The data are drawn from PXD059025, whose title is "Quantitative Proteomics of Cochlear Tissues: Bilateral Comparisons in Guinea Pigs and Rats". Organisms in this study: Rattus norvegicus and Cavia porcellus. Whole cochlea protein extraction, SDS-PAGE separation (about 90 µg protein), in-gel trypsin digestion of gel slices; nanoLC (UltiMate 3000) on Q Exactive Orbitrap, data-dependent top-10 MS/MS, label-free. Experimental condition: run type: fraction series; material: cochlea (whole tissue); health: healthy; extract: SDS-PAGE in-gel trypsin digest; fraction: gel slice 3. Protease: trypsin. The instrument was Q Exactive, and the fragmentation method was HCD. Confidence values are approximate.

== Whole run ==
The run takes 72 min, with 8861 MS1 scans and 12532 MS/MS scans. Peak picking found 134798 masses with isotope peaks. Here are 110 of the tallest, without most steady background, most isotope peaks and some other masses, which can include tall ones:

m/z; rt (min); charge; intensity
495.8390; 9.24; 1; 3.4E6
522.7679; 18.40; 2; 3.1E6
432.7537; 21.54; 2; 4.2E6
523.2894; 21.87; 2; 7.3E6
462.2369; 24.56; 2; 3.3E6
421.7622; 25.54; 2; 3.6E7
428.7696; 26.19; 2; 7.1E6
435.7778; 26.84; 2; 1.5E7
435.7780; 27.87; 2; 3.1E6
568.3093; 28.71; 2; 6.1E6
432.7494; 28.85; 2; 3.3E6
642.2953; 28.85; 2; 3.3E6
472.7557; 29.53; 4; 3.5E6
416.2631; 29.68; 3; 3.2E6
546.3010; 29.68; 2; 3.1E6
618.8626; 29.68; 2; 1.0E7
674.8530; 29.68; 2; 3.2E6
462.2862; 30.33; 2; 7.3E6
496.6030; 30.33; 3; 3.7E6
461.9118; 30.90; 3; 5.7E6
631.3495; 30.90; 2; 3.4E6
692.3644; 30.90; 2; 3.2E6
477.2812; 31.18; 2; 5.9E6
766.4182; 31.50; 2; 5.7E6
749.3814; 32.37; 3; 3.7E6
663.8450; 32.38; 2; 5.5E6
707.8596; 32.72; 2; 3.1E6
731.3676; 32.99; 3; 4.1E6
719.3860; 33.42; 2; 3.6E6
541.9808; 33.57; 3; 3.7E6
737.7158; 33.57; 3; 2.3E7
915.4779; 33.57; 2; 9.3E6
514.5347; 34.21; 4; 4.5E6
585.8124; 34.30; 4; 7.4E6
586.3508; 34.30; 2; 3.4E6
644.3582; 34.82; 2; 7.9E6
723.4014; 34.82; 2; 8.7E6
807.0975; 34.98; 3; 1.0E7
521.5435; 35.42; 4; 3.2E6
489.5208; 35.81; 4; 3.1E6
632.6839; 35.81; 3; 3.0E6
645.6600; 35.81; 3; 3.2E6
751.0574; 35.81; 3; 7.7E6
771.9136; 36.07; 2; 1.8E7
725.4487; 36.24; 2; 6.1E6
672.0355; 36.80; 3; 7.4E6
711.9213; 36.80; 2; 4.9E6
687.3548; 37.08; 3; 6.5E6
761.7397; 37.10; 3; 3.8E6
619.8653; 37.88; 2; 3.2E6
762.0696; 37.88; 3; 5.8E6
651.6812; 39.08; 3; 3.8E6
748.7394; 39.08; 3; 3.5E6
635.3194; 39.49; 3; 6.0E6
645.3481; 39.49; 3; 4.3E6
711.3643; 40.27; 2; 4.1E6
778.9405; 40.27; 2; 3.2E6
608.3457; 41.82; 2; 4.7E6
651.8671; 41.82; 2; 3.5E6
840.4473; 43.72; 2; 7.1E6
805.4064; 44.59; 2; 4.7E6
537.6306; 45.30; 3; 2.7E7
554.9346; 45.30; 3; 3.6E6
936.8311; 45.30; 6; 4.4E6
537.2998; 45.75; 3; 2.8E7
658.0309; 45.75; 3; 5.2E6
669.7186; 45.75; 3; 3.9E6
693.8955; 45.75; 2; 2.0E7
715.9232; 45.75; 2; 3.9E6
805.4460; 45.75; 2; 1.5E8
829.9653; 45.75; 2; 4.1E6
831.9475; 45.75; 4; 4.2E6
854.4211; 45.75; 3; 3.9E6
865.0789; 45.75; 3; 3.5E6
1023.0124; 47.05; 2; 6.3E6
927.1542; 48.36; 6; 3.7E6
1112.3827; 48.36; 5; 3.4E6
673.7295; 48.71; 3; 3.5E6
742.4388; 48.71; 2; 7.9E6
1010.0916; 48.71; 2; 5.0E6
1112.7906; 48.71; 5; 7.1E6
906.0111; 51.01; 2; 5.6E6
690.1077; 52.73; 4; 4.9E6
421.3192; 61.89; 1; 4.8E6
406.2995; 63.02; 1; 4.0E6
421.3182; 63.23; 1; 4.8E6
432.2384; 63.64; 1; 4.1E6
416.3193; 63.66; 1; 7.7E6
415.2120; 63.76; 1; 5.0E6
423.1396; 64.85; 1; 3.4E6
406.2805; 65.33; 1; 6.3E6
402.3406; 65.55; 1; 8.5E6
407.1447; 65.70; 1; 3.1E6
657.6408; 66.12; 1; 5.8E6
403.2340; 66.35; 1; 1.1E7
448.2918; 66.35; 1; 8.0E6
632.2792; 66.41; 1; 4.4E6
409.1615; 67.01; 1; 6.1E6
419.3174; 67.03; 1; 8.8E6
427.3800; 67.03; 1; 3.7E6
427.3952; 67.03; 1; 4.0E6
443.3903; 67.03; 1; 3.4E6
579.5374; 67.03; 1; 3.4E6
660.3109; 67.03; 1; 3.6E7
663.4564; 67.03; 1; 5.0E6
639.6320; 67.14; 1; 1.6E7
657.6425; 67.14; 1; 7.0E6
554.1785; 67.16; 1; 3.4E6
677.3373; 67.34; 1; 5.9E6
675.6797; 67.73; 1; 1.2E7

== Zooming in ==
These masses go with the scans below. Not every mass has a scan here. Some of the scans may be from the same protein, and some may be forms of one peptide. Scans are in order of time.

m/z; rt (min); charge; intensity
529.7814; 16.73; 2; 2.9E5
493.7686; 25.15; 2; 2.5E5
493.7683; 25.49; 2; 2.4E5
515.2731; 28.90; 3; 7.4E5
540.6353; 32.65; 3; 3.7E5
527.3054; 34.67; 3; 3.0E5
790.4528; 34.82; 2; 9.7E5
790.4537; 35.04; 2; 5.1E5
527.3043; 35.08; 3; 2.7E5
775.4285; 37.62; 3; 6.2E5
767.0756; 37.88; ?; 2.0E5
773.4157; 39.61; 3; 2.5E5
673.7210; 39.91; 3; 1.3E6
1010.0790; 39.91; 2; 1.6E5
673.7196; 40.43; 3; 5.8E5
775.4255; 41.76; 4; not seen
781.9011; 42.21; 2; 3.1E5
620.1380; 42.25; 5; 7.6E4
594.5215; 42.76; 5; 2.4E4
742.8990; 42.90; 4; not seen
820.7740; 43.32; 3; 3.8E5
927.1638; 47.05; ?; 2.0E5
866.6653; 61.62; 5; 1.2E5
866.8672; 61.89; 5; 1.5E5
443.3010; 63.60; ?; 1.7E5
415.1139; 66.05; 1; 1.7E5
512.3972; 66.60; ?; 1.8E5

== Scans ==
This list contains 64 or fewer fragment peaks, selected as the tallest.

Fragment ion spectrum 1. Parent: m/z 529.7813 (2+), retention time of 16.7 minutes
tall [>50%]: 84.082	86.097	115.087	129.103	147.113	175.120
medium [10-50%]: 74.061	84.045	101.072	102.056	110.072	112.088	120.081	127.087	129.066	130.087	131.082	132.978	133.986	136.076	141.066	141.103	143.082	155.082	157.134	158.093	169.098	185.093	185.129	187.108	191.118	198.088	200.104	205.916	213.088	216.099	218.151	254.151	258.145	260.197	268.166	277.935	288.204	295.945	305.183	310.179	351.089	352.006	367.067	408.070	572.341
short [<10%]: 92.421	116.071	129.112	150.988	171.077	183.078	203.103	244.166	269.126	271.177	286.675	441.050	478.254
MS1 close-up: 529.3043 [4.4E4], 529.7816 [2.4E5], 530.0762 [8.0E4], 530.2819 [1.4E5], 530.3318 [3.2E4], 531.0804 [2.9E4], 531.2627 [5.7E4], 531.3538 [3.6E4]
Fragment matches:
imm T	74.061
imm E-H2O	84.045
imm K-NH3	84.082
imm E	102.056
a2	115.087
y1-H2O	129.103
y1-NH3	130.087
b2	143.082
y1	147.113
int GGT-H2O	198.088
b3	200.104
int GGT	216.099
y2	218.151
int AVS	258.145
int PAV	268.166
y6 2+	286.675
y3	305.183
y6	572.341
Suggested sequence: AAGGTEPAVSAK
Reliability: almost certain, 99%

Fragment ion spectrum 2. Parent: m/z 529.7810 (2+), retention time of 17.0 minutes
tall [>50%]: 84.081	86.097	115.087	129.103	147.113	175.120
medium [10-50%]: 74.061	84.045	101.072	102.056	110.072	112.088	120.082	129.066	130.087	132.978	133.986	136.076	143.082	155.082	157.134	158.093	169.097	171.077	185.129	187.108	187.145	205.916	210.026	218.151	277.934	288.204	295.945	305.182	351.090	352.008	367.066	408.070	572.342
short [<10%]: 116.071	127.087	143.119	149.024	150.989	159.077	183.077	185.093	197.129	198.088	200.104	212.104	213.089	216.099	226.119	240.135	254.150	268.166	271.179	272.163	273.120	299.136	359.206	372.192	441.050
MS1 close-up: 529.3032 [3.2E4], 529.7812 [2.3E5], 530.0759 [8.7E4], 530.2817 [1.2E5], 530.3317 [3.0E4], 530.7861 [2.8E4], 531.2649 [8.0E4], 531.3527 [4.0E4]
Same precursor as scan 1 and at about the same time. Recurring here: that scan's b2, b3, y1, y2, y3 and y6.
Fragment matches:
imm T	74.061
imm E-H2O	84.045
imm K-NH3	84.081
imm E	102.056
a2	115.087
y1-H2O	129.103
y1-NH3	130.087
b2	143.082
y1	147.113
b3	200.104
y2	218.151
y3	305.182
y6	572.342
Suggested sequence: AAGGTEPAVSAK
Reliability: almost certain, 99%

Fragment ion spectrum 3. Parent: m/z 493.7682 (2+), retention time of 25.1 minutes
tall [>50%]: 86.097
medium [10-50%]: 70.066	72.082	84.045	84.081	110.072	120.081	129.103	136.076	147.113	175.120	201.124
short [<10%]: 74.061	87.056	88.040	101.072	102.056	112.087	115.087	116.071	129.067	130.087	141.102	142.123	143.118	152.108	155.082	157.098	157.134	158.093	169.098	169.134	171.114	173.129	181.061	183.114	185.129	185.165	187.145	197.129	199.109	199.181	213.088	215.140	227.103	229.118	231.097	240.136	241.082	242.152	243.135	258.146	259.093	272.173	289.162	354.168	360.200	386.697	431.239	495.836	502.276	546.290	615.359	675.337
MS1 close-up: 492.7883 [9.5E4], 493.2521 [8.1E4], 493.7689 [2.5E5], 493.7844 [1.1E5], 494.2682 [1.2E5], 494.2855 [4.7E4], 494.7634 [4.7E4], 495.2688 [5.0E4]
Fragment matches:
imm E-H2O	84.045
imm L/I	86.097
a1	102.056
imm R-NH3	112.087
y1-NH3	158.093
y1	175.120
a2	231.097
b2-H2O	241.082
b2	259.093
y3	289.162
b3-H2O	354.168
y4	360.200
y5	431.239
y6	502.276
y7	615.359
Suggested sequence: EELLAAAGGR
Reliability: almost certain, 99%

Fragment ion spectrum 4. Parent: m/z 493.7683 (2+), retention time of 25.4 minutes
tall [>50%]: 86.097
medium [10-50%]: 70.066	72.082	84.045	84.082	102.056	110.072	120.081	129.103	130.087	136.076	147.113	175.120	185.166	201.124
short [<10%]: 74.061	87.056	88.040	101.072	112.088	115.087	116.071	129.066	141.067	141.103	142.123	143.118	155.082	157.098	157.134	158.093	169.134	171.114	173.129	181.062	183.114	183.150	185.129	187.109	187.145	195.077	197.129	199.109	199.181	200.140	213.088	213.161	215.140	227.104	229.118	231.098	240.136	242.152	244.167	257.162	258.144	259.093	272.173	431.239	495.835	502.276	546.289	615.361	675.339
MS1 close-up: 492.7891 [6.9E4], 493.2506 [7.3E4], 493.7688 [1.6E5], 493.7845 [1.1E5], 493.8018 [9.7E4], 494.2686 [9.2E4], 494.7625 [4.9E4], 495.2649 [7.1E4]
Same precursor as scan 3 and at about the same time. The peaks in common include scan 3's b2, y1, y5, y6 and y7.
Fragment matches:
imm E-H2O	84.045
imm L/I	86.097
a1	102.056
imm R-NH3	112.088
y1-NH3	158.093
y1	175.120
a2	231.098
b2	259.093
y5	431.239
y6	502.276
y7	615.361
Suggested sequence: EELLAAAGGR
Reliability: more likely than not, 65%
Competing matches: LTPEEIER, less likely, 5%; anything else, less likely, 30%
More than one sequence is compatible with the scan.

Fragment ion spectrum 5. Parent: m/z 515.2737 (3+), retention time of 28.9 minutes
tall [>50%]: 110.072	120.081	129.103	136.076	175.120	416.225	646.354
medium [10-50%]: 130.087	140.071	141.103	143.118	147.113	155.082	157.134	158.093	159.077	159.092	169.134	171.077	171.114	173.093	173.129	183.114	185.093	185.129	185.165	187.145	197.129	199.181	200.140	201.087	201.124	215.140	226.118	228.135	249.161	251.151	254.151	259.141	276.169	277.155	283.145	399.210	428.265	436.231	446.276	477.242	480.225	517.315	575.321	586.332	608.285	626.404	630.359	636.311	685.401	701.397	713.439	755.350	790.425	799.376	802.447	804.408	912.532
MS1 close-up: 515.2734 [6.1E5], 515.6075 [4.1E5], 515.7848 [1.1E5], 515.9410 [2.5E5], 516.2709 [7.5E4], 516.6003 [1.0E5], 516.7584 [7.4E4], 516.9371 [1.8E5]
Fragment matches:
imm H	110.072
imm Y	136.076
a2	143.118
y1-NH3	158.093
b2	171.114
y1	175.120
a3	200.140
b3	228.135
y2-NH3	259.141
y2	276.169
y4-H2O	428.265
b5	436.231
y4	446.276
y5	575.321
b7	636.311
y6	646.354
b8	799.376
Suggested sequence: IGGHAAEYVAEGLTR
Reliability: almost certain, 99%

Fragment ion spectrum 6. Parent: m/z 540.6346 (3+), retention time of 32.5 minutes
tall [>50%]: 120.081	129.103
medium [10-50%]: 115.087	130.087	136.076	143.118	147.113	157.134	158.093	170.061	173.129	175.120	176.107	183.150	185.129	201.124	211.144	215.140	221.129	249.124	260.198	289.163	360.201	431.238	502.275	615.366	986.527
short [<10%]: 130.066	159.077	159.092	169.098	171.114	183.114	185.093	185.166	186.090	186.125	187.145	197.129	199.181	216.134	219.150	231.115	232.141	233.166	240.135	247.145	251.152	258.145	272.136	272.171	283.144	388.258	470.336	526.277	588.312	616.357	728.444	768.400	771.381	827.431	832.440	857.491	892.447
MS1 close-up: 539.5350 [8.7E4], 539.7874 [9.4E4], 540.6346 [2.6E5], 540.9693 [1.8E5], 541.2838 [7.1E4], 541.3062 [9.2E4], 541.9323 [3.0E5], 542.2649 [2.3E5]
Against scan 3, this peptide measures about 633.36 Da heavier. The peaks in common include that scan's y1, y3, y4, y5, y6 and y7. Shifted by that mass: scan 3's b2 to 892.447 (b8 here).
Fragment matches:
imm F	120.081
int GL-CO	143.118
int LA-CO	157.134
y1-NH3	158.093
int TG	159.077
int GL	171.114
int LS-CO	173.129
y1	175.120
int LS-H2O	183.114
int LA	185.129
int AGG	186.090
int LS	201.124
int SK	216.134
a2	221.129
b2-H2O	231.115
y2	232.141
int KE-H2O	240.135
b2	249.124
int KE	258.145
y3-NH3	272.136
y3	289.163
y4	360.201
y5	431.238
y6	502.275
y7	615.366
y8	728.444
y9	857.491
b8	892.447
y10	986.527
Suggested sequence: FTGLSKEELLAAAGGR
Reliability: almost certain, 99%

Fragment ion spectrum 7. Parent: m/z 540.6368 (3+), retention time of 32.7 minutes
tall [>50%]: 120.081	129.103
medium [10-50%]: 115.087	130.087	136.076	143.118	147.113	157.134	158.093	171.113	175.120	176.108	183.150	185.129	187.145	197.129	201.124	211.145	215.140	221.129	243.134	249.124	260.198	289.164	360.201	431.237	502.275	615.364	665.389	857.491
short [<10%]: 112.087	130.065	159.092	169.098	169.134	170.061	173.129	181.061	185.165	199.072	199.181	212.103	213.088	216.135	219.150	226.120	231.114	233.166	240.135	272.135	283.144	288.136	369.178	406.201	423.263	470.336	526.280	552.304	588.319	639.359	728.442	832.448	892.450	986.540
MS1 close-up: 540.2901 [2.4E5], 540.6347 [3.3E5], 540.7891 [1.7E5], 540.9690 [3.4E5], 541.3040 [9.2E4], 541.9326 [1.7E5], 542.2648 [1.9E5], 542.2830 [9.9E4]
The same precursor as scan 6 and at about the same time. Recurring here: that scan's y3, y4, y5, y6, y7, y8, y9 and y10.
Fragment matches:
imm R-NH3	112.087
imm F	120.081
int GL-CO	143.118
int LA-CO	157.134
y1-NH3	158.093
int GL	171.113
int LS-CO	173.129
y1	175.120
int LA	185.129
int LS	201.124
int EL-CO	215.140
int SK	216.135
a2	221.129
b2-H2O	231.114
int EL	243.134
b2	249.124
y3-NH3	272.135
b3-H2O	288.136
y3	289.164
y4	360.201
y5	431.237
y6	502.275
y7	615.364
y8	728.442
y9	857.491
b8	892.450
y10	986.540
Suggested sequence: FTGLSKEELLAAAGGR
Reliability: almost certain, 99%

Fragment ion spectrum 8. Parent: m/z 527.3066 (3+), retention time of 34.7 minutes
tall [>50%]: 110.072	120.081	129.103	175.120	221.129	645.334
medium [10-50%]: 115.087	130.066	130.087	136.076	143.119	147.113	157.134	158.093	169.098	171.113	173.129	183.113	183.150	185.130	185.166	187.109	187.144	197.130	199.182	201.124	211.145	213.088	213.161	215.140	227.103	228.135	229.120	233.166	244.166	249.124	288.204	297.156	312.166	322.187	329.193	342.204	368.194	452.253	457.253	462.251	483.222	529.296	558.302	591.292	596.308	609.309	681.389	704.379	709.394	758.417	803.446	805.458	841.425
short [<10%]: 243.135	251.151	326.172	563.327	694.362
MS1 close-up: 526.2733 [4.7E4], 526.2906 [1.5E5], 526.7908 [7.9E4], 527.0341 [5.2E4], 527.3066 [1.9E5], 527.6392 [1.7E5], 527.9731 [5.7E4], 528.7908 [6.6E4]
Fragment matches:
y1-NH3	158.093
y1	175.120
a2	183.150
b2	211.145
int PAQ	297.156
y3-NH3	312.166
y3	329.193
int DLL	342.204
int PAQA	368.194
y4	457.253
int PAQAD	483.222
y5	558.302
b6	596.308
y6	645.334
b7	709.394
y7	758.417
b8-NH3	805.458
Suggested sequence: LPAQADLLLSTQPGR
Reliability: almost certain, 99%

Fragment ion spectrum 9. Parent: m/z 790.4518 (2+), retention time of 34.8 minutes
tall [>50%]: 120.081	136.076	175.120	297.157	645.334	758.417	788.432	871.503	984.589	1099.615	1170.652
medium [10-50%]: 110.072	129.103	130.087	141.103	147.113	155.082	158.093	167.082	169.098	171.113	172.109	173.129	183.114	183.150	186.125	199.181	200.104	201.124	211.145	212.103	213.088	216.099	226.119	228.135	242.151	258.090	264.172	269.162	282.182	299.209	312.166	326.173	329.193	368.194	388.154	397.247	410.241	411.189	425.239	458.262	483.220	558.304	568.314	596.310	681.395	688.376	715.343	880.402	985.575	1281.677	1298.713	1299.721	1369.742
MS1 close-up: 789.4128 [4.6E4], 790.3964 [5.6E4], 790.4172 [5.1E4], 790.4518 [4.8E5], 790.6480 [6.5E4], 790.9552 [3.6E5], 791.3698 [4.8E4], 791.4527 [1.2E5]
The same neutral mass as scan 8, at another charge and at about the same time. The peaks in common include scan 8's b2, b6, y1, y3, y5, y6 and y7.
Fragment matches:
int PA-CO	141.103
int PG	155.082
y1-NH3	158.093
int PA	169.098
int AQ-CO	172.109
int LS-CO	173.129
y1	175.120
int LS-H2O	183.114
a2	183.150
int AQ	200.104
int LS	201.124
b2	211.145
int QP	226.119
b3-H2O	264.172
b3	282.182
int PAQ	297.157
y3-NH3	312.166
y3	329.193
int PAQA	368.194
b4	410.241
int PAQAD	483.220
y5	558.304
a6	568.314
b6	596.310
y6	645.334
y7	758.417
y8	871.503
y9	984.589
y10	1099.615
y11	1170.652
y12-NH3	1281.677
y12	1298.713
y12 13C	1299.721
y13	1369.742
Suggested sequence: LPAQADLLLSTQPGR
Reliability: almost certain, 99%

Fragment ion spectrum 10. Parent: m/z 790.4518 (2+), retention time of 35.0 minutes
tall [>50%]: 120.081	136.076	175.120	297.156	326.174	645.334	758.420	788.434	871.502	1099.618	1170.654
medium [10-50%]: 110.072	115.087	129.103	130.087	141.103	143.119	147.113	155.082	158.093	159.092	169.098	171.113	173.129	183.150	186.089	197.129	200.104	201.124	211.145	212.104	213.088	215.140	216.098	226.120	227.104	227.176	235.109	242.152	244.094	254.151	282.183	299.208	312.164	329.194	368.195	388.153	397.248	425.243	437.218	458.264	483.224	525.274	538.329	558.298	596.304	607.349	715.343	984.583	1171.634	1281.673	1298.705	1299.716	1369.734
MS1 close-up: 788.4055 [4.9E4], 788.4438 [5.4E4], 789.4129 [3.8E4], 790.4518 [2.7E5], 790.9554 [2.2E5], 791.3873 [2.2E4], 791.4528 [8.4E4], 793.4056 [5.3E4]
Same precursor as scan 9 and at about the same time. Recurring here: that scan's y6, y7, y8, y9, y10, y11, y12 and y13.
Fragment matches:
int PA-CO	141.103
int PG	155.082
y1-NH3	158.093
int PA	169.098
int LS-CO	173.129
y1	175.120
a2	183.150
int AQ	200.104
int LS	201.124
b2	211.145
int QP	226.120
int LL	227.176
b3	282.183
int PAQ	297.156
y3-NH3	312.164
y3	329.194
int PAQA	368.195
int PAQAD	483.224
y5	558.298
b6	596.304
y6	645.334
y7	758.420
y8	871.502
y9	984.583
y10	1099.618
y11	1170.654
y12-NH3	1281.673
y12	1298.705
y12 13C	1299.716
y13	1369.734
Suggested sequence: LPAQADLLLSTQPGR
Reliability: almost certain, 99%

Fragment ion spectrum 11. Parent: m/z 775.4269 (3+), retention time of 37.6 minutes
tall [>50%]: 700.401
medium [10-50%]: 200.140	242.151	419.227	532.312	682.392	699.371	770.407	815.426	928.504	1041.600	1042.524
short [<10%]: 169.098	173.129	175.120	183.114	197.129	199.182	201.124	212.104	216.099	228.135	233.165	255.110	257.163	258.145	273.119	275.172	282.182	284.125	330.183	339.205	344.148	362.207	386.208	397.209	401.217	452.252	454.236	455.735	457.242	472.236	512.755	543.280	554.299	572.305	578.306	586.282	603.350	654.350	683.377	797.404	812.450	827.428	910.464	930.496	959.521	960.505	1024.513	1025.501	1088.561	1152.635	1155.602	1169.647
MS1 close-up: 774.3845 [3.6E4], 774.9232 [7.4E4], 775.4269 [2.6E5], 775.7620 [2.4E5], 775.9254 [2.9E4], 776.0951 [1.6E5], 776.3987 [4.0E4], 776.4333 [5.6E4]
Fragment matches:
int PA	169.098
a2	200.140
int TN	216.099
b2	228.135
int LQ	242.151
int GTN-H2O	255.110
y2-H2O	257.163
y2-NH3	258.145
int GTN	273.119
y2	275.172
int PAL	282.182
int DPA	284.125
b3-NH3	339.205
int DDL	344.148
y3	362.207
int IDPA	397.209
y4-H2O	401.217
y4	419.227
b4-NH3	454.236
b9-H2O 2+	455.735
int TNLQ	457.242
b10-H2O 2+	512.755
y5	532.312
int PALGSQ	554.299
b11 2+	578.306
b5	586.282
y6	603.350
y7-H2O	682.392
y7-NH3	683.377
b6	699.371
y7	700.401
b7	770.407
y8	815.426
b8	827.428
b9-H2O	910.464
y9	928.504
b10-H2O	1024.513
b10-NH3	1025.501
y10	1041.600
b10	1042.524
y11-NH3	1152.635
b11	1155.602
y11	1169.647
Suggested sequence: NLKDDLAGTNLQLIDPALGSQK
Reliability: almost certain, 99%

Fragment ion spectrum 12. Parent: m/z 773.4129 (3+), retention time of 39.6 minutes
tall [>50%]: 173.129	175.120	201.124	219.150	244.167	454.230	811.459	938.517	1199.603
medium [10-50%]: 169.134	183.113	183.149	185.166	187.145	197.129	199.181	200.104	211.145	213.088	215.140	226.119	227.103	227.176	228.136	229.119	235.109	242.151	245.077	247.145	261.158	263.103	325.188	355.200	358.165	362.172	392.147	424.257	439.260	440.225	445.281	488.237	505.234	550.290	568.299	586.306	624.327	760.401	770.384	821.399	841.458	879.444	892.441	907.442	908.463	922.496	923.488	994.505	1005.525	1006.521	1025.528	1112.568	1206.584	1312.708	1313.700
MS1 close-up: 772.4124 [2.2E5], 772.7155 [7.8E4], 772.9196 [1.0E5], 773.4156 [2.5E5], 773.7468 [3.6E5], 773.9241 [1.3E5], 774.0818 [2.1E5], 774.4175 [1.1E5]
Fragment matches:
a2	173.129
y1	175.120
b2-H2O	183.113
b2	201.124
int SPGL	355.200
b8 2+	454.230
b7	770.384
y7	841.458
a8	879.444
b8	907.442
y8	938.517
y18-NH3 2+	994.505
b9	1006.521
y9	1025.528
y10	1112.568
y11	1199.603
y12	1312.708
y12 13C	1313.700
Suggested sequence: SLLHGDFHVLSSSPGLFSYVR
Reliability: almost certain, 99%

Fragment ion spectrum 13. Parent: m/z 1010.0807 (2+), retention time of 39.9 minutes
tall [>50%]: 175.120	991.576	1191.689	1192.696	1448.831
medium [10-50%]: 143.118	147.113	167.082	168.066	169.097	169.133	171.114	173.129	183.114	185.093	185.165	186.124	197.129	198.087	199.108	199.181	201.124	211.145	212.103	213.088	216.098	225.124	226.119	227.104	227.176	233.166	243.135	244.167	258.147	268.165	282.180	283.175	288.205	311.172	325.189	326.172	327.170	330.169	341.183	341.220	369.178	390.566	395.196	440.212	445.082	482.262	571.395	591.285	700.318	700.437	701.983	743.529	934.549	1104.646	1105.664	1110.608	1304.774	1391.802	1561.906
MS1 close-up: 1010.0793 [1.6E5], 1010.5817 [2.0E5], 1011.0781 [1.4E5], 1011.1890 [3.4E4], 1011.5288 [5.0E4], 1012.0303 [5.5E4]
Fragment matches:
int LG-CO	143.118
int LG	171.114
int SL-CO	173.129
y1	175.120
int SL-H2O	183.114
b3-H2O	198.087
int LL-CO	199.181
int SL	201.124
b3	216.098
int LE-H2O	225.124
int LL	227.176
int LE	243.135
int LGS	258.147
int LGP	268.165
y2	288.205
b4-H2O	311.172
int SLE	330.169
b5-H2O	440.212
y5	571.395
y6	700.437
y8	934.549
y9	991.576
y10	1104.646
y11	1191.689
y11 13C	1192.696
y12	1304.774
y13	1391.802
y14	1448.831
y15	1561.906
Suggested sequence: GASLELGSLSLGPHEGLLLR
Reliability: almost certain, 99%

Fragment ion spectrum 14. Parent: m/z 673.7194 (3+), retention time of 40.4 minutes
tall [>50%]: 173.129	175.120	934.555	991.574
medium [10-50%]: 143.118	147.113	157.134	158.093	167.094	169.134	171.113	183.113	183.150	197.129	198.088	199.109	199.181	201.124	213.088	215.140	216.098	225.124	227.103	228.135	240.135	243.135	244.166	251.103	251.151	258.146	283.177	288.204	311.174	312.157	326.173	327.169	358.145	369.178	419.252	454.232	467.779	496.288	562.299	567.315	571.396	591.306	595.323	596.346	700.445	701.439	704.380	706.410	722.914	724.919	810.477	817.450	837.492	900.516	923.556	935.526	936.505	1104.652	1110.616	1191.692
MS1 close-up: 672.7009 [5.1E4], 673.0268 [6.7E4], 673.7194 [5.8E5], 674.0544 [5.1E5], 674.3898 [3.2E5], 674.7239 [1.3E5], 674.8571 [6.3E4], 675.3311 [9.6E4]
Same neutral mass as scan 13, at another charge. Recurring here: scan 13's y1, y2, y5, y6, y8, y9, y10 and y11.
Fragment matches:
y1-NH3	158.093
y1	175.120
b3-H2O	198.088
b3	216.098
int LGS-H2O	240.135
int LGS	258.146
y2	288.204
b4-H2O	311.174
y7 2+	419.252
y8 2+	467.779
y9 2+	496.288
y5	571.396
y11 2+	596.346
y6	700.445
y14 2+	724.919
y7	837.492
y8	934.555
y9	991.574
y10	1104.652
y11	1191.692
Suggested sequence: GASLELGSLSLGPHEGLLLR
Reliability: almost certain, 99%

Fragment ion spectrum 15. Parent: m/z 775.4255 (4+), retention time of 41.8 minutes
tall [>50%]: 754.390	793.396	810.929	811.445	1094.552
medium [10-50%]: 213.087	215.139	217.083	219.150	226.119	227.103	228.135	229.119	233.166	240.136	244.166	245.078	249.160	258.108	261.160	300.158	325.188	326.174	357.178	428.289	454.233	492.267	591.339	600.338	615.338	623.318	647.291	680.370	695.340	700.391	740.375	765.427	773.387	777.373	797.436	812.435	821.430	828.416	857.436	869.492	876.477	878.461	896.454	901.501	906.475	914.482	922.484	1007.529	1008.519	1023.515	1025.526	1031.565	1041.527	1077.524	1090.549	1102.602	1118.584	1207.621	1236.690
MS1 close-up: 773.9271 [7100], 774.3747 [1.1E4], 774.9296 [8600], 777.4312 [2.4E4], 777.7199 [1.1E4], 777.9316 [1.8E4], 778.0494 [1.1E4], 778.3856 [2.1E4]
Fragment matches:
int AVG	228.135
int ADA	258.108
int VADA	357.178
y4	492.267
y5	591.339
b15 2+	754.390
y7	793.396
b16 2+	810.929
y8	906.475
y9	1007.529
y10-NH3	1077.524
y10	1094.552
y11	1207.621
Suggested sequence: KVADALTTAVGHLDDLPTALSTLSDVHAHK at M+2
Reliability: highly likely, 90%

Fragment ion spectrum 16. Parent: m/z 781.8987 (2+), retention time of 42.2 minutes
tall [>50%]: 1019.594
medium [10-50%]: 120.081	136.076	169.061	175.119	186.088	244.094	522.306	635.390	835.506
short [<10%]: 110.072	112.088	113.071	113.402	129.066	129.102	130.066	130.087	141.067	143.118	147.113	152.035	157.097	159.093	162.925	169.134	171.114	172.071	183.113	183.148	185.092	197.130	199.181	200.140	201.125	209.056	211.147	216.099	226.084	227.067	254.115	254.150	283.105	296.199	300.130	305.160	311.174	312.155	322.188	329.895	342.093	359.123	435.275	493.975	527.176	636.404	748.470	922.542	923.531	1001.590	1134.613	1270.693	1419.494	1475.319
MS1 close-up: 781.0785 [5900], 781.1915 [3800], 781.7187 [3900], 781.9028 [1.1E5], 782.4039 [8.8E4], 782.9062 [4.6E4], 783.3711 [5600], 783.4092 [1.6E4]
Fragment matches:
imm R-NH3	112.088
imm F	120.081
int PS-CO	157.097
b2-NH3	169.061
y1	175.119
int SL-H2O	183.113
int PS	185.092
b2	186.088
int SL	201.125
int NE-CO	216.099
int NE-H2O	226.084
int NE	244.094
b3-NH3	283.105
b3	300.130
y2-NH3	305.160
y2	322.188
int NED	359.123
y3	435.275
y4	522.306
b5-NH3	527.176
y5	635.390
y6	748.470
y7	835.506
y8	922.542
y9-H2O	1001.590
y9	1019.594
y10	1134.613
Suggested sequence: GQNEDPSSLLSLFR
Reliability: almost certain, 99%

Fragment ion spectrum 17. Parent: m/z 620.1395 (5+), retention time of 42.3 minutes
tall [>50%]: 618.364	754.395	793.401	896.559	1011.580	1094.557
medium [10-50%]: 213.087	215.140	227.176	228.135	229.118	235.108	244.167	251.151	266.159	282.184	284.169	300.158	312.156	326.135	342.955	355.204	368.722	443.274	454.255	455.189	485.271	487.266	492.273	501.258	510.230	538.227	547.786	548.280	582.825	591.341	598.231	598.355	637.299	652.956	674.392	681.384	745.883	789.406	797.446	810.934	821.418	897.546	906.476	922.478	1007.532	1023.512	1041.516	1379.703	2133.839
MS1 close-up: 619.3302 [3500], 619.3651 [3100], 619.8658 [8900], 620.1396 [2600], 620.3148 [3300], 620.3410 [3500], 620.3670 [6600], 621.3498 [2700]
Fragment matches:
int LT	215.140
int AVG	228.135
int LD	229.118
int HL	251.151
y2-H2O	266.159
b3-NH3	282.184
y2	284.169
int DAL	300.158
y3	355.204
b5	485.271
y4	492.273
y10 2+	547.786
b12 2+	582.825
y5	591.341
b6	598.355
b7-H2O	681.384
b15-NH3 2+	745.883
b15 2+	754.395
y7	793.401
b16 2+	810.934
y8	906.476
y9	1007.532
y10	1094.557
y13	1379.703
Suggested sequence: KVADALTTAVGHLDDLPTALSTLSDVHAHK
Reliability: highly likely, 90%

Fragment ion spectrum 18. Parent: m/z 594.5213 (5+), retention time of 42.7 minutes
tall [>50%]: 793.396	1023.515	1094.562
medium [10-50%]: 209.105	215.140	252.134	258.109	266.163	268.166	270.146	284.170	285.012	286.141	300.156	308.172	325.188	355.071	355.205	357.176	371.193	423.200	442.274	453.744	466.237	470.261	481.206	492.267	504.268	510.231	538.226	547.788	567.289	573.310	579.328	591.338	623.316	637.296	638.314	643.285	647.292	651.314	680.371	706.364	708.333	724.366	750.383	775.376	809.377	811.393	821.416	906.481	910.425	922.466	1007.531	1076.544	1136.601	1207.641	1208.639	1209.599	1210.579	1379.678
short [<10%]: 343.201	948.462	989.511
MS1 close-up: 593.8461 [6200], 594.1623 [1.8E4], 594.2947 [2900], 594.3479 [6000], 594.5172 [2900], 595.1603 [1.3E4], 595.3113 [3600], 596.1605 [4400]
Against scan 17, this peptide measures about 128.09 Da lighter. Recurring here: that scan's y3, y4, y5, y7, y8, y9, y10 and y10 2+. Shifted by that mass: that scan's b5 to 357.176 (b4 here), b6 to 470.261 (b5 here).
Fragment matches:
int HA	209.105
int LT	215.140
int PTA-H2O	252.134
int ADA	258.109
y2-H2O	266.163
int PTA	270.146
y2	284.170
b3	286.141
int DAL	300.156
int GHL	308.172
y3	355.205
b4	357.176
int ADAL	371.193
int GHLD	423.200
y8 2+	453.744
b5	470.261
int HLDD	481.206
y4	492.267
y9 2+	504.268
y10 2+	547.788
y5	591.338
y6	706.364
y7-H2O	775.376
y7	793.396
y8	906.481
y9-H2O	989.511
y9	1007.531
y10-H2O	1076.544
y10	1094.562
y11	1207.641
y11 13C	1208.639
b14	1379.678
Suggested sequence: VADALTTAVGHLDDLPTALSTLSDVHAHK
Reliability: almost certain, 99%

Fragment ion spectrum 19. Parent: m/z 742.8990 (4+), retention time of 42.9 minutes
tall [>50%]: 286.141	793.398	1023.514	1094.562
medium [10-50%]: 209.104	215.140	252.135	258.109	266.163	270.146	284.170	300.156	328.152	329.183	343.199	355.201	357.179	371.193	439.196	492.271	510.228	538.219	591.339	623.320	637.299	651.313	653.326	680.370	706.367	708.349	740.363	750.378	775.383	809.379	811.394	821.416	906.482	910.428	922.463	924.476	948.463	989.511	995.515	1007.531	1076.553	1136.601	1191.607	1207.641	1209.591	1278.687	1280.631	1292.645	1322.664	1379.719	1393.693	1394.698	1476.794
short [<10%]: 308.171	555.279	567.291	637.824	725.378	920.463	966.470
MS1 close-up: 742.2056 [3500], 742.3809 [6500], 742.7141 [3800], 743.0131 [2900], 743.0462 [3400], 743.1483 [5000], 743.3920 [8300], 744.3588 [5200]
Same neutral mass as scan 18, in a different charge state and at about the same time. Shared peaks include that scan's y4, y5, y6, y7, y8, y9, y10 and y11.
Fragment matches:
int HA	209.104
int LT	215.140
int PTA-H2O	252.135
int ADA	258.109
y2-H2O	266.163
int PTA	270.146
y2	284.170
b3	286.141
int DAL	300.156
int GHL	308.171
a4	329.183
b4	357.179
int ADAL	371.193
int SDVH	439.196
y4	492.271
y5	591.339
y6	706.367
b8-H2O	725.378
y7-H2O	775.383
y7	793.398
y8	906.482
y9-H2O	989.511
y9	1007.531
y10-H2O	1076.553
y10	1094.562
y11	1207.641
y12	1278.687
y13	1379.719
y14	1476.794
Suggested sequence: VADALTTAVGHLDDLPTALSTLSDVHAHK
Reliability: almost certain, 99%

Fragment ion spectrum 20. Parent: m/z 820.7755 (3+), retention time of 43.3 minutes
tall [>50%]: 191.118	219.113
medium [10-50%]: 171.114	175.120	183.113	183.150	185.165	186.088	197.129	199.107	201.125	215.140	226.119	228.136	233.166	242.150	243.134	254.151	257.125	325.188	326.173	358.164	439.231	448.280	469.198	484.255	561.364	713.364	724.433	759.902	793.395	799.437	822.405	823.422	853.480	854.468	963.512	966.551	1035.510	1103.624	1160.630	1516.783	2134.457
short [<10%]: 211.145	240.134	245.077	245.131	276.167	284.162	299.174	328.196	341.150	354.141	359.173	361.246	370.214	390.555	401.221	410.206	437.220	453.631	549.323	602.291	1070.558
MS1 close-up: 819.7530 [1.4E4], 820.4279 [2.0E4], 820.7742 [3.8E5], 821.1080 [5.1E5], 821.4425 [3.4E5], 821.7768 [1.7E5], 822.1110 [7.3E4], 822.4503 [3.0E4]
Fragment matches:
int GGA	186.088
a2	191.118
b2	219.113
int LGG	228.136
int AGQ	257.125
int GQL	299.174
int LED	358.164
y3	361.246
y4	448.280
y5	561.364
y6	724.433
y14 2+	823.422
y7	853.480
y17-H2O 2+	963.512
y8	966.551
y9	1103.624
y10	1160.630
y13	1516.783
Suggested sequence: AFLGGAGQLEDLQGHLEYLSTLK
Reliability: almost certain, 99%

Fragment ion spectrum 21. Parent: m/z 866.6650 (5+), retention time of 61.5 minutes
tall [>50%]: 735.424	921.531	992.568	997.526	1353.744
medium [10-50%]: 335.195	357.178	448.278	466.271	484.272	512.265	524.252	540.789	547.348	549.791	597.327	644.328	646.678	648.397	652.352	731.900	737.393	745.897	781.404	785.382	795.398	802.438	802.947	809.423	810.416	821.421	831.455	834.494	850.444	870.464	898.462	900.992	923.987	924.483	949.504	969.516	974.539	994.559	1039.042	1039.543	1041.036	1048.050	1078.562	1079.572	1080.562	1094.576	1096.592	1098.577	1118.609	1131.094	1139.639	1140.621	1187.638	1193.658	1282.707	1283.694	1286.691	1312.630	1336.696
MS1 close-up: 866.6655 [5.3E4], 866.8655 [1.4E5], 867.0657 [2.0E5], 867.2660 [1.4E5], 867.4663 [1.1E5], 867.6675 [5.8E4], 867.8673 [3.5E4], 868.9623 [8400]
Fragment matches:
y3	335.195
int LGAD	357.178
y4	448.278
b4	512.265
b9-H2O 2+	540.789
y5	547.348
b9 2+	549.791
b10-H2O 2+	597.327
y18 3+	646.678
y6	648.397
y7	735.424
b13-NH3 2+	737.393
b13 2+	745.897
b6	785.382
b14 2+	802.438
b14 2+ 13C	802.947
y8	834.494
a7	870.464
b7	898.462
y17 2+	900.992
y9	921.531
b17 2+	923.987
b17 2+ 13C	924.483
y18 2+	969.516
y10-H2O	974.539
y10	992.568
b8	997.526
b19-H2O 2+	1039.042
b19-NH3 2+	1039.543
b19 2+	1048.050
b9-H2O	1080.562
b9	1098.577
b21-H2O 2+	1131.094
y11	1139.639
b22-H2O 2+	1187.638
b10-H2O	1193.658
b11	1282.707
y12	1286.691
b12-NH3	1336.696
b12	1353.744
Suggested sequence: FLNHC[+57.0215]LLVTLAAHLGADFTPSIHASLDKFFASVSTVLTSK
Reliability: almost certain, 99%

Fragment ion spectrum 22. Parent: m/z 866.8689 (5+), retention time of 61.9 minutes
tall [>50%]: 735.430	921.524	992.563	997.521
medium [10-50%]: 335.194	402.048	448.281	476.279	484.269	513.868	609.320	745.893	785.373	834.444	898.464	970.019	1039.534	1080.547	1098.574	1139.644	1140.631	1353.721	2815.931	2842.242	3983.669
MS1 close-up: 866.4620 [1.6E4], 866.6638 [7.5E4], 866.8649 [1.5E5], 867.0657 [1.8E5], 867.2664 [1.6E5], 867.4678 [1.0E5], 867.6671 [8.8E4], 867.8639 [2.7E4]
Fragment matches:
y3	335.194
y4	448.281
y7	735.430
b13 2+	745.893
b6	785.373
b7	898.464
y9	921.524
y10	992.563
b8	997.521
b19-NH3 2+	1039.534
b9-H2O	1080.547
b9	1098.574
y11	1139.644
b12	1353.721
Suggested sequence: FLNHC[+57.0215]LLVTLAAHLGADFTPSIHASLDKFFASVSTVLTSK at M+1
Reliability: highly likely, 90%

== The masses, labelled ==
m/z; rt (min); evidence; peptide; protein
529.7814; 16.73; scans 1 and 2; AAGGTEPAVSAK; SLC3A2
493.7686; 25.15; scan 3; EELLAAAGGR; SLC3A2
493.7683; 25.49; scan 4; EELLAAAGGR (uncertain); SLC3A2, if the peptide is right
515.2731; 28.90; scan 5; IGGHAAEYVAEGLTR; HBA (or a close relative)
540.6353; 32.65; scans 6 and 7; FTGLSKEELLAAAGGR; SLC3A2
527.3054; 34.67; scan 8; LPAQADLLLSTQPGR; SLC3A2
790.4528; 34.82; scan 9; LPAQADLLLSTQPGR; SLC3A2
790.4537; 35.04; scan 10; LPAQADLLLSTQPGR; SLC3A2
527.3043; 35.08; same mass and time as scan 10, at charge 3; LPAQADLLLSTQPGR; SLC3A2
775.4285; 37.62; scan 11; NLKDDLAGTNLQLIDPALGSQK; SLC3A2
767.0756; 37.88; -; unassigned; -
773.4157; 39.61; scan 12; SLLHGDFHVLSSSPGLFSYVR; SLC3A2
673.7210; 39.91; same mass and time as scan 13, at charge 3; GASLELGSLSLGPHEGLLLR; SLC3A2
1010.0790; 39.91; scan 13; GASLELGSLSLGPHEGLLLR; SLC3A2
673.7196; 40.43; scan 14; GASLELGSLSLGPHEGLLLR; SLC3A2
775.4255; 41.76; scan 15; KVADALTTAVGHLDDLPTALSTLSDVHAHK at M+2; HBA (or a close relative)
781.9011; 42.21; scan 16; GQNEDPSSLLSLFR; SLC3A2
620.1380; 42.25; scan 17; KVADALTTAVGHLDDLPTALSTLSDVHAHK; HBA (or a close relative)
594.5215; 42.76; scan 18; VADALTTAVGHLDDLPTALSTLSDVHAHK; HBA (or a close relative)
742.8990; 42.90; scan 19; VADALTTAVGHLDDLPTALSTLSDVHAHK; HBA (or a close relative)
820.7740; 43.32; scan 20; AFLGGAGQLEDLQGHLEYLSTLK; SLC3A2
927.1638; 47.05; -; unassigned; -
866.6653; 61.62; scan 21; FLNHC[+57.0215]LLVTLAAHLGADFTPSIHASLDKFFASVSTVLTSK; HBA (or a close relative)
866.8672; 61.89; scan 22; FLNHC[+57.0215]LLVTLAAHLGADFTPSIHASLDKFFASVSTVLTSK at M+1; HBA (or a close relative)
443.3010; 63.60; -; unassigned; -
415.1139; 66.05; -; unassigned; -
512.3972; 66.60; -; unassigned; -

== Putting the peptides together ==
- Scans 1, 2, 3, 6, 7, 8, 9, 10, 11, 12, 13, 14, 16 and 20: 9 peptides of Solute carrier family 3 member 2 (SLC3A2, H0VN31). These scans cover residues 74-101, 157-179, 191-212, 436-449, 460-480, 514-528 and 531-550 of its 555 residues. Scan 4 may belong here too.
- Scans 5, 15, 17, 18, 19, 21 and 22: 4 peptides of Hemoglobin subunit alpha (HBA, P01947). These scans cover residues 18-32, 62-91 and 101-140 of its 142 residues.